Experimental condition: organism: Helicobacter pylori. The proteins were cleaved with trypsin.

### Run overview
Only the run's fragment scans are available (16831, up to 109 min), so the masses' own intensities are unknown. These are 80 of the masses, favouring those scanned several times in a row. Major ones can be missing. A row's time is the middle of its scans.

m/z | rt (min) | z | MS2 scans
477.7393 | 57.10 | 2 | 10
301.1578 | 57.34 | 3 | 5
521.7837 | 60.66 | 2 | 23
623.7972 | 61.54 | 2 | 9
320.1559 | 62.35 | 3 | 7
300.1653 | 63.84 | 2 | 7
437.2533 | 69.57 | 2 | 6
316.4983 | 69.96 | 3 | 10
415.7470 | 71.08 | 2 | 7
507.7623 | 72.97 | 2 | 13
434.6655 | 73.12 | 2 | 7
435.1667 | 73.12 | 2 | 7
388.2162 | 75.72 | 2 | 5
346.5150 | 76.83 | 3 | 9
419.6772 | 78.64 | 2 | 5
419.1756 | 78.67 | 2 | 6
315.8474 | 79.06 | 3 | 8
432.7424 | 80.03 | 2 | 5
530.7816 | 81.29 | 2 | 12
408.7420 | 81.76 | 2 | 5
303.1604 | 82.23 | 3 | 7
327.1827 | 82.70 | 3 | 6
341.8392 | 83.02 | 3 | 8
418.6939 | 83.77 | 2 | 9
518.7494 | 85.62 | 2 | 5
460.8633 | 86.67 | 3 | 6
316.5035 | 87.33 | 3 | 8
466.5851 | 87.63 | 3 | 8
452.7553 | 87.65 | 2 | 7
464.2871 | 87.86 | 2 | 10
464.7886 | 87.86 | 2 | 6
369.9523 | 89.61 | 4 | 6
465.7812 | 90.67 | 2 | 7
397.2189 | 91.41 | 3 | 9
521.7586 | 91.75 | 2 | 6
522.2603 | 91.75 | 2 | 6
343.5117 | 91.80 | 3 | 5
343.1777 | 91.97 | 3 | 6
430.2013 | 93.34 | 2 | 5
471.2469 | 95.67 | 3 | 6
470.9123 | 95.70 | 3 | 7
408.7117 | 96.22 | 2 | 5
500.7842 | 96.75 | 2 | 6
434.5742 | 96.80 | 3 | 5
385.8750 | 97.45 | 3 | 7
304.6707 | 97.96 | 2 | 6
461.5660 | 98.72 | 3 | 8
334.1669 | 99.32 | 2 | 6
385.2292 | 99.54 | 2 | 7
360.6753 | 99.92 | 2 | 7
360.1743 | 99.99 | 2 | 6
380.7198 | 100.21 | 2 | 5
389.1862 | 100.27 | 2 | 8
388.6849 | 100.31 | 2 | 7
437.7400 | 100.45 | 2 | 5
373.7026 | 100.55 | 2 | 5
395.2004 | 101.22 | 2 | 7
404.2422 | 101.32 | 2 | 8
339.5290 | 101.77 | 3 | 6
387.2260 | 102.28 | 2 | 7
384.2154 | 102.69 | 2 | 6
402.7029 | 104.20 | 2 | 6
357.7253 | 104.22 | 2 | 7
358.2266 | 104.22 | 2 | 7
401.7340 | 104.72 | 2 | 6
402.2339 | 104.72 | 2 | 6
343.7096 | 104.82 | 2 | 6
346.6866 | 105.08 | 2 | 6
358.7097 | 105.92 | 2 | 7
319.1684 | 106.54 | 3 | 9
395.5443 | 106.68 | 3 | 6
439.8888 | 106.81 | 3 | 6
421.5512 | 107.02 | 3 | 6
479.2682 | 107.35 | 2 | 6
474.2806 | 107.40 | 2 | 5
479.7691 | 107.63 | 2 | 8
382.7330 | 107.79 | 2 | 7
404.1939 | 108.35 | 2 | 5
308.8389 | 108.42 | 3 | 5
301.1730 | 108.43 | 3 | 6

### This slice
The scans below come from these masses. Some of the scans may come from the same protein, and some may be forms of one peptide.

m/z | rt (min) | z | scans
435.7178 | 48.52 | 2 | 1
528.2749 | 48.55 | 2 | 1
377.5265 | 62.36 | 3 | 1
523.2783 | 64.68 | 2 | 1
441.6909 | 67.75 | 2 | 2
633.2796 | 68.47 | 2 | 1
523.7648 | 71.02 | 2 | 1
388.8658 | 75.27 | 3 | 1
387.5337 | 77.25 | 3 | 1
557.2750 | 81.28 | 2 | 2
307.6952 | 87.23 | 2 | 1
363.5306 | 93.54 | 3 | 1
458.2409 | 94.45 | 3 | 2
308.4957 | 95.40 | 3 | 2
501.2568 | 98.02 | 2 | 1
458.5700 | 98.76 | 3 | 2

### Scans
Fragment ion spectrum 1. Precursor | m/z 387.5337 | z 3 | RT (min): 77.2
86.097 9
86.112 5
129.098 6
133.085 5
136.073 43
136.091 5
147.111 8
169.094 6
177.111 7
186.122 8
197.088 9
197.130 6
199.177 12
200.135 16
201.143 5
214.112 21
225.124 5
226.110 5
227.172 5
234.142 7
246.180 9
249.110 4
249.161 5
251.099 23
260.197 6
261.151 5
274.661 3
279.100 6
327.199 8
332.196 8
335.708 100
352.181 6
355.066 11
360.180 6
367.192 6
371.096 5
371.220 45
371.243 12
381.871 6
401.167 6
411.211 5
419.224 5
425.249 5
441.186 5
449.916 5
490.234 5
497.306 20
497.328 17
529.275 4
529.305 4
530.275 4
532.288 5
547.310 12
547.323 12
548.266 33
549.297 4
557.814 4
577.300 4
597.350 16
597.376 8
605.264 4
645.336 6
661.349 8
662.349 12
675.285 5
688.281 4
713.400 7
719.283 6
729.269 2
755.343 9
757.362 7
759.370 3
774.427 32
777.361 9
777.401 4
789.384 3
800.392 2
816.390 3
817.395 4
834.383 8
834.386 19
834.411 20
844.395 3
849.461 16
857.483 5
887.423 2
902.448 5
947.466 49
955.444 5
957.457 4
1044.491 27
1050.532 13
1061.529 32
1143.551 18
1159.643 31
Peptide call: VNLGDDTK(cam)NK (more likely than not, 70%)
Source protein: Polyisoprenoid-binding protein (DD751_01905, A0A1V3AAV3), if the peptide is right
Explained peaks: L/I immonium at 86.097, y1 at 147.111, a2 at 186.122, b2-NH3 at 197.088, y2 at 261.151, b3 at 327.199, b4-NH3 at 367.192, y4-H2O at 529.305, y4 at 547.323, y5 at 662.349, y6-H2O at 759.370, y6 at 777.361, y7-H2O at 816.390, y7 at 834.386, y8 at 947.466, y9-NH3 at 1044.491, y9 at 1061.529

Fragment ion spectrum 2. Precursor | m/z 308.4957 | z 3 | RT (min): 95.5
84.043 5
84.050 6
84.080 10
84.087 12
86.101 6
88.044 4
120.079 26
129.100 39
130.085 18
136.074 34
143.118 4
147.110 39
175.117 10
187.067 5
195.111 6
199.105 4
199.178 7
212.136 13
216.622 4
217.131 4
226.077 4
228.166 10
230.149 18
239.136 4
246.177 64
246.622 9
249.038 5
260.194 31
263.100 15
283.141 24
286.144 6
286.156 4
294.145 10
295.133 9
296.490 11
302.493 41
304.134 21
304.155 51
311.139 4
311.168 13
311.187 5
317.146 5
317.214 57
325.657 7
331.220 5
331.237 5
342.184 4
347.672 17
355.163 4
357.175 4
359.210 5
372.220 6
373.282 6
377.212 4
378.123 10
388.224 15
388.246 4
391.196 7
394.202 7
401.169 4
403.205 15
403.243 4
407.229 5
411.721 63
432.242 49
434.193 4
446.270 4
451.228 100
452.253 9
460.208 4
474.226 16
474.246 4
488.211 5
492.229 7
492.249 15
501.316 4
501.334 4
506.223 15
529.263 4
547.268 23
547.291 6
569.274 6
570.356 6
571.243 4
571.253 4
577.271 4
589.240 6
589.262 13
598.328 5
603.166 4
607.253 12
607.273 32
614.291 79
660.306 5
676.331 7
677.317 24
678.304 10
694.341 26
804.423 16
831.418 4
Peptide call: TKFDDAVK (almost certain, 99%)
Source protein: DUF2130 domain-containing protein (HG562_05560, A0AAE7TRG5)
Explained peaks: K-NH3 immonium at 84.080, F immonium at 120.079, y1-H2O at 129.100, y1-NH3 at 130.085, y1 at 147.110, b2-H2O at 212.136, y4 2+ at 216.622, b2 at 230.149, y2 at 246.177, b4 2+ at 246.622, int. FD at 263.100, b5-H2O 2+ at 295.133, parent-H2O 3+ at 302.493, b5 2+ at 304.134, y3 at 317.214, y6 2+ at 347.672, b3-H2O at 359.210, b3 at 377.212, int. KFD at 391.196, y7-NH3 2+ at 403.205, y7 2+ at 411.721, y4 at 432.242, b4-H2O at 474.226, b4 at 492.249, int. KFDD at 506.223, y5-H2O at 529.263, y5 at 547.268, b5-H2O at 589.262, b5 at 607.273, b6-H2O at 660.306, y6-H2O at 676.331, y6-NH3 at 677.317, b6 at 678.304, y6 at 694.341, y7-H2O at 804.423

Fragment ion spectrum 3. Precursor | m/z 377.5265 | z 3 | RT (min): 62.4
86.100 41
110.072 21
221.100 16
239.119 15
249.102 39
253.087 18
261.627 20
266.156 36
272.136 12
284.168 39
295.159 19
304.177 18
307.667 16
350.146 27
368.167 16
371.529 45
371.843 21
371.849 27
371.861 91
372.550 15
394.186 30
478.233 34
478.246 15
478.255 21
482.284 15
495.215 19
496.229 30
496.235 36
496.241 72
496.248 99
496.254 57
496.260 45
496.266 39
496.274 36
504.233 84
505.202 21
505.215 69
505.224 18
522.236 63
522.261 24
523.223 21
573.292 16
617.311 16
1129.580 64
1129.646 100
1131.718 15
Peptide call: QHQQIPDHK (highly likely, 90%)
Source protein: a variant or close relative of Cag pathogenicity island protein (HP0522, Q75XQ7)
Explained peaks: H immonium at 110.072, b2-NH3 at 249.102, b4 2+ at 261.627, y2 at 284.168, int. PDH at 350.146, parent-H2O 3+ at 371.529, parent-NH3 3+ at 371.849, b3 at 394.186, y4-H2O at 478.246, y4 at 496.254, b4-H2O at 504.233, b4-NH3 at 505.215, b4 at 522.236, b5-H2O at 617.311

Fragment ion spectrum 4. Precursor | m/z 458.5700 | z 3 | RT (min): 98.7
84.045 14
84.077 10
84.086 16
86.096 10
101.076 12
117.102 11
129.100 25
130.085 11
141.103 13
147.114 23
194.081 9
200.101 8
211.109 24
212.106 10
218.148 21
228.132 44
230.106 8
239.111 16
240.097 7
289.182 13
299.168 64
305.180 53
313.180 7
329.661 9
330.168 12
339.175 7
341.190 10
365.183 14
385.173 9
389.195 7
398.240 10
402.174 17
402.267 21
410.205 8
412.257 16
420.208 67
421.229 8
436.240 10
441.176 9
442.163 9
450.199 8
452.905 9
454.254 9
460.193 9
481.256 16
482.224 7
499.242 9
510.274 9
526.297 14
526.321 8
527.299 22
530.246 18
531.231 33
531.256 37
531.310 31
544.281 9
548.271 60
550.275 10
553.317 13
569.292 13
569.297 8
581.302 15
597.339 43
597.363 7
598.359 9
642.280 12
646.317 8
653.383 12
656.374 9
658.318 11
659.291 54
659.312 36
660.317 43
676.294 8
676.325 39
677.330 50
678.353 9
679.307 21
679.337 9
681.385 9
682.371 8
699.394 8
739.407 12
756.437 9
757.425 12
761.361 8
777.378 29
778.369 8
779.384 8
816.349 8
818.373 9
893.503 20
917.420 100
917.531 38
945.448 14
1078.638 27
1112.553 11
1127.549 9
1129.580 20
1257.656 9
Peptide call: VQALNATQQN(deam)SAK (almost certain, 99%)
Source protein: Protein disulfide-isomerase DsbK (dsbK, A0A7K1NYD7)
Explained peaks: Q-NH3 immonium at 84.045, L/I immonium at 86.096, y1-NH3 at 130.085, y1 at 147.114, b2-NH3 at 211.109, y2 at 218.148, b2 at 228.132, b3 at 299.168, y3 at 305.180, y6-H2O 2+ at 329.661, y7 2+ at 389.195, b4 at 412.257, y4 at 420.208, parent-NH3 3+ at 452.905, b5 at 526.297, y5-NH3 at 531.231, y5 at 548.271, b6 at 597.339, y6-H2O at 658.318, y6-NH3 at 659.291, y6 at 676.325, y7 at 777.378

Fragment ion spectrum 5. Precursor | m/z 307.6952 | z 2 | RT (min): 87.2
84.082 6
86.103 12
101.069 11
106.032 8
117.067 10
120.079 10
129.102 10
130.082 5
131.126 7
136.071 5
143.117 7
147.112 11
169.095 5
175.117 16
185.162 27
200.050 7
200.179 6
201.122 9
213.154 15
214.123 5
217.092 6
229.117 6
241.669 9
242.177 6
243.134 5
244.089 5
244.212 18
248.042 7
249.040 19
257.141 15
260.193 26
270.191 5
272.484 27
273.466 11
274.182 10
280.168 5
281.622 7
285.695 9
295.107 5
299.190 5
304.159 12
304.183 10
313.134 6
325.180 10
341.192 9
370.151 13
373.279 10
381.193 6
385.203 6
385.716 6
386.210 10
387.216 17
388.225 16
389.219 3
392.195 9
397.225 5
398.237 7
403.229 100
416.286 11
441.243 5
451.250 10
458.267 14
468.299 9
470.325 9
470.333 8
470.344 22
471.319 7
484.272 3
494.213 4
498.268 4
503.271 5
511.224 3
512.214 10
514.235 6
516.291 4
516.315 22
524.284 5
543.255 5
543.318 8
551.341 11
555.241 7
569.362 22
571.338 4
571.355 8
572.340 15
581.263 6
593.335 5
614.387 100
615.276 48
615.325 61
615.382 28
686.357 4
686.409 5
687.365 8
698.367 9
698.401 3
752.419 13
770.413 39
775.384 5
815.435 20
Peptide call: no reliable match

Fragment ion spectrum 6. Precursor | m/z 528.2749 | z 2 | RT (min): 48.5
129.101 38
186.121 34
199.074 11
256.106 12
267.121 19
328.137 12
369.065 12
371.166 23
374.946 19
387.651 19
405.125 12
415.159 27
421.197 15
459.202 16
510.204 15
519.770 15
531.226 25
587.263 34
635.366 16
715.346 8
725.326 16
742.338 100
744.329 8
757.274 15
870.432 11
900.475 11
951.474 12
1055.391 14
Peptide call: GKKPSHHQH (almost certain, 98%)
Source protein: DUF1104 domain-containing protein (F7218_07565, A0A7K1P2U7)
Explained peaks: b2 at 186.121, y3 at 421.197, parent-NH3 2+ at 519.770, b6 at 635.366, y6 at 742.338, y7 at 870.432, b8 at 900.475

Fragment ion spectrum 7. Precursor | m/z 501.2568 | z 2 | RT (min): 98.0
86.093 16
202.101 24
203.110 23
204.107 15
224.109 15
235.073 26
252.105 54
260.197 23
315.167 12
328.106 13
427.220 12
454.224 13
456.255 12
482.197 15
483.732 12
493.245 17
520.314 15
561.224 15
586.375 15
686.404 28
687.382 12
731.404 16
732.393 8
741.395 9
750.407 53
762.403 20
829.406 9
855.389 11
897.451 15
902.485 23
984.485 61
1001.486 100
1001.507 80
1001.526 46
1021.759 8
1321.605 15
Peptide call: NHTEIM(ox)LK (highly likely, 95%)
Source protein: 3-phosphoshikimate 1-carboxyvinyltransferase (aroA, A0A1Q9J8J3)
Explained peaks: b2 at 252.105, y2 at 260.197, b4 at 482.197, y4 at 520.314, y6-CH4SO at 686.404, y6-H2O at 732.393, y6 at 750.407, b7 at 855.389, parent at 1001.507

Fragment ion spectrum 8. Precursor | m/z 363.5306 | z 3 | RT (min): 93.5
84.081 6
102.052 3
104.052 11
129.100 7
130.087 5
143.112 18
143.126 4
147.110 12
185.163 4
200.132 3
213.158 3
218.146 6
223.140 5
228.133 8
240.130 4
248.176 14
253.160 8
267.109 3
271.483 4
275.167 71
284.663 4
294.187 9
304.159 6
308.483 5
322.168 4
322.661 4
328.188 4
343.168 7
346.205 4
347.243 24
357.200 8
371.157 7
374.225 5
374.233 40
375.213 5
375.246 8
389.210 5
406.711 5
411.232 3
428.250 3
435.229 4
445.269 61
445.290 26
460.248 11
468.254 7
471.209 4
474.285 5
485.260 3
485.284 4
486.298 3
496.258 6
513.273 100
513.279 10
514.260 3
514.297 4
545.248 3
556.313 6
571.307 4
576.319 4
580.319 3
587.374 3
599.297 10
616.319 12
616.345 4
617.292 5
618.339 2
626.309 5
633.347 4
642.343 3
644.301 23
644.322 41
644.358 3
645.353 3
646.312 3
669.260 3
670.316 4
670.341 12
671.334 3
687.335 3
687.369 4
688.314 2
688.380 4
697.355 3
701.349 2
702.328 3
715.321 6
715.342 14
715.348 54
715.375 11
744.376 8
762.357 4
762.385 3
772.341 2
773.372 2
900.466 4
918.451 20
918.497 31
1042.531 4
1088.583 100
Peptide call: LARDGMAAVGK (highly likely, 85%)
Source protein: Labile enterotoxin output A (EC518_09700, A0A438X1G1)
Explained peaks: K-NH3 immonium at 84.081, M immonium at 104.052, y1-NH3 at 130.087, y1 at 147.110, y5 2+ at 223.140, int. AVG at 228.133, b6 2+ at 322.661, int. ARD at 343.168, y4 at 374.233, y5-NH3 at 428.250, y5 at 445.269, b5-NH3 at 496.258, b5 at 513.279, y6 at 576.319, y7-NH3 at 616.319, b6-H2O at 626.309, y7 at 633.347, b6 at 644.322, b7-H2O at 697.355, b7 at 715.348, parent at 1088.583

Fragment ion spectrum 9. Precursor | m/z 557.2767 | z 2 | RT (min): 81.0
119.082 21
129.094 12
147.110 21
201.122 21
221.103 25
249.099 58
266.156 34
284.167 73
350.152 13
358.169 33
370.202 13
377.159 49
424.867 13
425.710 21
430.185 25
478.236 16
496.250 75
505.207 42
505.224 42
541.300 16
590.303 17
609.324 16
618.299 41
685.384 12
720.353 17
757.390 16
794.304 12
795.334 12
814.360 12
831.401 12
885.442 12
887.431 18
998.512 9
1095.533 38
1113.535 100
Against scan 3, the neutral mass is about 17.02 Da lighter. Shared peaks include that scan's y2 and y4. Shifted by that mass: scan 3's b3 to 377.159, b4 to 505.207.
Peptide call: (pyro)-QHQQIPDHK (highly likely, 90%)
Source protein: a variant or close relative of Cag pathogenicity island protein (HP0522, Q75XQ7)
Explained peaks: a2 at 221.103, b2 at 249.099, y2 at 284.167, b3 at 377.159, y4-H2O at 478.236, y4 at 496.250, b4 at 505.207, a5 at 590.303, y5 at 609.324, b5 at 618.299, parent at 1113.535

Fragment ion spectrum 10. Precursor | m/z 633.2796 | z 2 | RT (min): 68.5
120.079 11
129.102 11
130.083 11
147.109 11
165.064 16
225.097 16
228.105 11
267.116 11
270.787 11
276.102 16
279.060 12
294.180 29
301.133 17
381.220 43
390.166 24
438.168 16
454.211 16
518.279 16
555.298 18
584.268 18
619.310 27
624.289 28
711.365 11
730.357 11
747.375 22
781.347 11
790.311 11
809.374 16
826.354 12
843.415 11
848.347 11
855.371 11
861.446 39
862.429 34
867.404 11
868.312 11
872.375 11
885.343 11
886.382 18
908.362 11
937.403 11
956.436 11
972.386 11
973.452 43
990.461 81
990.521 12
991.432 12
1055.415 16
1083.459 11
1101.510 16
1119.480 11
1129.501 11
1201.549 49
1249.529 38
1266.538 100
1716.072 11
Peptide call: M(ox)QENQTHSFK (almost certain, 99%)
Source protein: DUF2130 domain-containing protein (HG562_05560, A0AAE7TRG5)
Explained peaks: F immonium at 120.079, y1-H2O at 129.102, b2 at 276.102, y2 at 294.180, y3 at 381.220, y4 at 518.279, y5 at 619.310, parent-H2O 2+ at 624.289, y6-NH3 at 730.357, y6 at 747.375, y7-H2O at 843.415, b7-NH3 at 868.312, b7 at 885.343, b8 at 972.386, y8-NH3 at 973.452, y8 at 990.461, y9-NH3 at 1101.510

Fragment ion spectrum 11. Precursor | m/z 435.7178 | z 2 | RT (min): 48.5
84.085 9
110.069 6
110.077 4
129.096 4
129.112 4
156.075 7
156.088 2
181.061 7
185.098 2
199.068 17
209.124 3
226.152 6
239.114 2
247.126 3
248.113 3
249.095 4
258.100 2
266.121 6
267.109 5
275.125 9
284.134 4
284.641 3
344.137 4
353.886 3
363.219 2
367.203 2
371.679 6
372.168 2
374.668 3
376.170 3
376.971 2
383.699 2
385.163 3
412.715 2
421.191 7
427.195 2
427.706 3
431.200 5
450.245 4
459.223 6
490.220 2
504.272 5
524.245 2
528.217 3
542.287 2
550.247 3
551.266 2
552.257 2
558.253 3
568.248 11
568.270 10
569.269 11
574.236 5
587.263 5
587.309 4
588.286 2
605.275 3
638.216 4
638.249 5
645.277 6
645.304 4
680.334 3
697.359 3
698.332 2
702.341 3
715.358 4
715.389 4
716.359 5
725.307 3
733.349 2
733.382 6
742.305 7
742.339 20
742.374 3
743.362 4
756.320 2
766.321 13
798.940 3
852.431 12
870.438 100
Relative to scan 6, the neutral mass is about 185.11 Da lighter. The peaks in common include that scan's y3 and y6. Shifted by that mass: scan 6's b6 to 450.245 (b4 here), b8 to 715.358 (b6 here).
Peptide call: KPSHHQH (almost certain, 99%)
Source protein: DUF1104 domain-containing protein (F7218_07565, A0A7K1P2U7)
Explained peaks: H immonium at 110.069, y1 at 156.075, b2 at 226.152, y2-NH3 at 267.109, y2 at 284.134, y6 2+ at 371.679, y3 at 421.191, b4 at 450.245, y4 at 558.253, b5 at 587.309, y5 at 645.277, b6-H2O at 697.359, b6-NH3 at 698.332, b6 at 715.358, y6-NH3 at 725.307, y6 at 742.339

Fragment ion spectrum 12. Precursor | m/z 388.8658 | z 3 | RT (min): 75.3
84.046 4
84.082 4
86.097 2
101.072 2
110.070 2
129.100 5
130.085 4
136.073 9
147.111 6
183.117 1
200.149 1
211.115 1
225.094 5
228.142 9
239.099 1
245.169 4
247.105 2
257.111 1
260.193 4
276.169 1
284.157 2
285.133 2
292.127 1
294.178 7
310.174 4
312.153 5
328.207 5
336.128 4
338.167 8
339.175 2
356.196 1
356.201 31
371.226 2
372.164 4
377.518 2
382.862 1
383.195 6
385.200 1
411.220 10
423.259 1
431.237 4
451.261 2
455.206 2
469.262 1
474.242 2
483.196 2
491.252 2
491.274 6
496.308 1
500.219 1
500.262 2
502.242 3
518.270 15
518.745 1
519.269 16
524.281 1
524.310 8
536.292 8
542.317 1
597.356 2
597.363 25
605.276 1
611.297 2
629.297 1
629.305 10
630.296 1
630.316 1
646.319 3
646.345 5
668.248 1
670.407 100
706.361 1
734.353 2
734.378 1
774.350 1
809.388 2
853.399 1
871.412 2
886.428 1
Peptide call: RAQYQSHFK (almost certain, 99%)
Source protein: DUF2130 domain-containing protein (HG562_05560, A0AAE7TRG5)
Explained peaks: H immonium at 110.070, y1-H2O at 129.100, y1-NH3 at 130.085, Y immonium at 136.073, y1 at 147.111, a2 at 200.149, b2-NH3 at 211.115, b2 at 228.142, y2-H2O at 276.169, y2 at 294.178, a3 at 328.207, b3-NH3 at 339.175, b3 at 356.201, int. SHF at 372.164, parent-H2O 3+ at 382.862, parent-NH3 3+ at 383.195, y3 at 431.237, int. QSHF at 500.219, y4-H2O at 500.262, b4-NH3 at 502.242, y4 at 518.270, b4 at 519.269, y5-NH3 at 629.297, b5-H2O at 629.305, b5-NH3 at 630.296, y5 at 646.319, a6 at 706.361, b6 at 734.353, y6 at 809.388, b7-H2O at 853.399, b7 at 871.412

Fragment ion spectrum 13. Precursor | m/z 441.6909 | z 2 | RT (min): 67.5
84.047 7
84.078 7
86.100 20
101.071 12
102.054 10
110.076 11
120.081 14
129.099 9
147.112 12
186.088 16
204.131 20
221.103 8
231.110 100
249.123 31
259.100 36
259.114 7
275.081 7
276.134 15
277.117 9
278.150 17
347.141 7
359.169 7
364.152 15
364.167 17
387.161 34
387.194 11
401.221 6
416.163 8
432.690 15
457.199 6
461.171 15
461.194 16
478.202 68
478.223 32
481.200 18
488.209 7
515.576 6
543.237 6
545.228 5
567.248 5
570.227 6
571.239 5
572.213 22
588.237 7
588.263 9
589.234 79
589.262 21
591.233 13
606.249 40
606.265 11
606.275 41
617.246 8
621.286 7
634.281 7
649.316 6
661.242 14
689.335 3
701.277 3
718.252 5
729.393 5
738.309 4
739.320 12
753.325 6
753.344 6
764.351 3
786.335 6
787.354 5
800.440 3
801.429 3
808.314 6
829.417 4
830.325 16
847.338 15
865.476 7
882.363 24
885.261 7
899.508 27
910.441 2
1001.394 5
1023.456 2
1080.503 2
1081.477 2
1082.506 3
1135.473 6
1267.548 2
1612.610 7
Peptide call: EFQNC(cam)GK (almost certain, 99%)
Source protein: DUF2130 domain-containing protein (HG562_05560, A0AAE7TRG5)
Explained peaks: Q immonium at 101.071, a1 at 102.054, F immonium at 120.081, y1 at 147.112, y2 at 204.131, a2 at 249.123, b2 at 277.117, y3-NH3 at 347.141, y3 at 364.167, b3-H2O at 387.161, parent-H2O 2+ at 432.690, y4 at 478.202, y5-NH3 at 589.234, y5 at 606.265, b5-H2O at 661.242, b6-H2O at 718.252, y6 at 753.344

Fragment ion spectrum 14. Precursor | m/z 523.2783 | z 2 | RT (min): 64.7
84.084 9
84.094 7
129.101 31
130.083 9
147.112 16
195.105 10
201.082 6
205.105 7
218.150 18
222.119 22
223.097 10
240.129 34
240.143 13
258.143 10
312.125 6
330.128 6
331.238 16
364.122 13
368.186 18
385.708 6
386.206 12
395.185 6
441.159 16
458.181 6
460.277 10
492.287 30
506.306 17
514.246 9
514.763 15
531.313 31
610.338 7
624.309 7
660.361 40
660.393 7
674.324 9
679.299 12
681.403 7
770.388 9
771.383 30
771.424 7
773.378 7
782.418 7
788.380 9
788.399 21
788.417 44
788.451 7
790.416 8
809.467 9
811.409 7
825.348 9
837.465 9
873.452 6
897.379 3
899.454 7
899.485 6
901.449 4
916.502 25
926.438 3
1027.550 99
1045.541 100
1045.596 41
Peptide call: EKQEAELAK (almost certain, 99%)
Source protein: Cag pathogenicity island protein (HP0522, Q75XQ7)
Explained peaks: y1-H2O at 129.101, y1 at 147.112, y2 at 218.150, b2 at 258.143, int. EAE at 330.128, y3 at 331.238, b3-H2O at 368.186, y7-H2O 2+ at 385.708, b3 at 386.206, y4 at 460.277, parent-NH3 2+ at 514.763, y5 at 531.313, y6 at 660.361, y7-NH3 at 771.383, y7 at 788.417, b8 at 899.454, y8-NH3 at 899.485, y8 at 916.502

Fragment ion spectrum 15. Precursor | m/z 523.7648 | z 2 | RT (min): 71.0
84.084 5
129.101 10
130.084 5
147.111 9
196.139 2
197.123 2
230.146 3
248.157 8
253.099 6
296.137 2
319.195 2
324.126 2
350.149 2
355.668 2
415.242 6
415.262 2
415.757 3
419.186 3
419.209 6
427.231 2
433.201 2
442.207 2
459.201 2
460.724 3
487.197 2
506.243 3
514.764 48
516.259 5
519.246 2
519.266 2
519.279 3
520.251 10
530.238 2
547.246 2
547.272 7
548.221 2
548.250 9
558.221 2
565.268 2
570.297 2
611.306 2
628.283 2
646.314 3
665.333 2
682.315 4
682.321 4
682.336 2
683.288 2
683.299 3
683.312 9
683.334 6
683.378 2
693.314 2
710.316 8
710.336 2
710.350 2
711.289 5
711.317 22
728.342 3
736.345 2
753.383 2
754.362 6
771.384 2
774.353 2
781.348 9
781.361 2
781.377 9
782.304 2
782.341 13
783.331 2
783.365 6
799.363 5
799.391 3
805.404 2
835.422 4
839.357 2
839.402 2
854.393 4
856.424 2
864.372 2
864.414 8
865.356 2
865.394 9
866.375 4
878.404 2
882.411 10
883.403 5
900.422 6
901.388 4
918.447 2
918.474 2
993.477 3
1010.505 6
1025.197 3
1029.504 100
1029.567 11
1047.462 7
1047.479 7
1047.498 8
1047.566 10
Peptide call: QLH(cam)EYATK (about even, 40%); else (cam)-QLHEYATK (less likely, 10%)
These differ only in where the modification sits.
Source protein: DUF1104 domain-containing protein (F7218_05370, A0A7K1P0Q4), if the peptide is right
Explained peaks, taking the likeliest candidate: y1-H2O at 129.101, y1-NH3 at 130.084, y1 at 147.111, y2-H2O at 230.146, y2 at 248.157, y3 at 319.195, b5-H2O 2+ at 355.668, b3-NH3 at 419.209, b7-NH3 2+ at 442.207, parent-H2O 2+ at 514.764, b4-H2O at 547.272, b4-NH3 at 548.250, b4 at 565.268, y5 at 611.306, b5-H2O at 710.316, b5-NH3 at 711.317, b5 at 728.342, b6-H2O at 781.361, b6-NH3 at 782.341, b6 at 799.363, b7-H2O at 882.411, b7-NH3 at 883.403, b7 at 900.422, y7 at 918.474

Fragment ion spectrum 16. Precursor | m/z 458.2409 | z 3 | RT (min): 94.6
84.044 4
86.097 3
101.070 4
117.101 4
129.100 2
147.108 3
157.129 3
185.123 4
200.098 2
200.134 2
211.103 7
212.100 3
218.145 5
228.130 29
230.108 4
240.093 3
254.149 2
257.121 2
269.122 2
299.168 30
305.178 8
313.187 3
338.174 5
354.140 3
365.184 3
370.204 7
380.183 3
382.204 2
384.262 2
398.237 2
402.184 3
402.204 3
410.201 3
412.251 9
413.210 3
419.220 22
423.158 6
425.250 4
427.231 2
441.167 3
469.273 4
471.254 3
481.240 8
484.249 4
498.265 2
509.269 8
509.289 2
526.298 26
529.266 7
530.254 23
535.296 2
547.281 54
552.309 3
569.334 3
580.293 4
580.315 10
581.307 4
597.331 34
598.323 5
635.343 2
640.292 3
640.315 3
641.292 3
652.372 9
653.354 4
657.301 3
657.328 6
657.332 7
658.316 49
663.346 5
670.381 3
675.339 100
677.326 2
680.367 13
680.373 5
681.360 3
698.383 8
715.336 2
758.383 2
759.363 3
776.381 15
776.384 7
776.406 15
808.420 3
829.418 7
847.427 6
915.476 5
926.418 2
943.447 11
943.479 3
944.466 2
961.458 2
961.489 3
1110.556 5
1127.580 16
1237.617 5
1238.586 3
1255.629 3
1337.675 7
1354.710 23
Compared with scan 4, this peptide measures about 0.99 Da lighter. The peaks in common include scan 4's b2, b3, b4, b5, b6, y2 and y3. Shifted by that mass: that scan's y4 to 419.220, y5 to 547.281, y6 to 675.339, y7 to 776.384.
Peptide call: VQALNATQQNSAK (almost certain, 99%)
Source protein: Protein disulfide-isomerase DsbK (dsbK, A0A7K1NYD7)
Explained peaks: Q-NH3 immonium at 84.044, L/I immonium at 86.097, Q immonium at 101.070, a2 at 200.134, b2-NH3 at 211.103, y2 at 218.145, b2 at 228.130, int. QQ at 257.121, b3 at 299.168, y3 at 305.178, int. QAL at 313.187, y6 2+ at 338.174, int. ALNA at 370.204, y7-NH3 2+ at 380.183, y4-NH3 at 402.204, b4 at 412.251, y4 at 419.220, y9 2+ at 481.240, b5-NH3 at 509.269, b5 at 526.298, y5-H2O at 529.266, y5-NH3 at 530.254, y5 at 547.281, a6 at 569.334, b6-NH3 at 580.315, b6 at 597.331, y6-H2O at 657.332, y6-NH3 at 658.316, a7 at 670.381, y6 at 675.339, b7-H2O at 680.373, b7-NH3 at 681.360, b7 at 698.383, y7-H2O at 758.383, y7-NH3 at 759.363, y7 at 776.384, b8-H2O at 808.420, y8-H2O at 829.418, y8 at 847.427, y9-H2O at 943.447, y9 at 961.458, y11-H2O at 1127.580, y12-H2O at 1255.629

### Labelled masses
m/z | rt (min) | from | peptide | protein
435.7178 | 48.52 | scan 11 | KPSHHQH | DUF1104 domain-containing protein (A0A7K1P2U7)
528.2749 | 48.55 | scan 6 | GKKPSHHQH | DUF1104 domain-containing protein (A0A7K1P2U7)
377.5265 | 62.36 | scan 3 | QHQQIPDHK | a variant or close relative of Cag pathogenicity island protein (Q75XQ7)
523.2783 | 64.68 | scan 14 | EKQEAELAK | Cag pathogenicity island protein (Q75XQ7)
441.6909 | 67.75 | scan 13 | EFQNC(cam)GK | DUF2130 domain-containing protein (A0AAE7TRG5)
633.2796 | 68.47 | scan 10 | M(ox)QENQTHSFK | DUF2130 domain-containing protein (A0AAE7TRG5)
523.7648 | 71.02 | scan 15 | QLH(cam)EYATK (only a guess) | DUF1104 domain-containing protein (A0A7K1P0Q4), if the peptide is right
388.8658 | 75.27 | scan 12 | RAQYQSHFK | DUF2130 domain-containing protein (A0AAE7TRG5)
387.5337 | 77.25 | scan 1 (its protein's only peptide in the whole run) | VNLGDDTK(cam)NK (uncertain) | Polyisoprenoid-binding protein (A0A1V3AAV3), if the peptide is right (rests on one peptide)
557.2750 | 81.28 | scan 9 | (pyro)-QHQQIPDHK | a variant or close relative of Cag pathogenicity island protein (Q75XQ7)
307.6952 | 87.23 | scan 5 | unknown | -
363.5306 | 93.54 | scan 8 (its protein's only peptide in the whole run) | LARDGMAAVGK | Labile enterotoxin output A (A0A438X1G1) (rests on one peptide)
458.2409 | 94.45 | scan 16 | VQALNATQQNSAK | dsbK
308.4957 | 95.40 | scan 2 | TKFDDAVK | DUF2130 domain-containing protein (A0AAE7TRG5)
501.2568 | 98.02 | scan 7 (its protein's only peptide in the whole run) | NHTEIM(ox)LK | aroA (rests on one peptide)
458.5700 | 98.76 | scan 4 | VQALNATQQN(deam)SAK | dsbK

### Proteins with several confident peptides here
- Scans 2, 10, 12 and 13: 4 peptides of DUF2130 domain-containing protein (HG562_05560, A0AAE7TRG5). These scans cover residues 1-10, 51-59, 77-84 and 253-259 of its 433 residues.
- Scans 3, 9 and 14: 2 peptides of Cag pathogenicity island protein (HP0522, Q75XQ7) or of its close relatives.
- Scans 6 and 11: 2 peptides of DUF1104 domain-containing protein (F7218_07565, A0A7K1P2U7). These scans cover residues 135-143 of its 143 residues.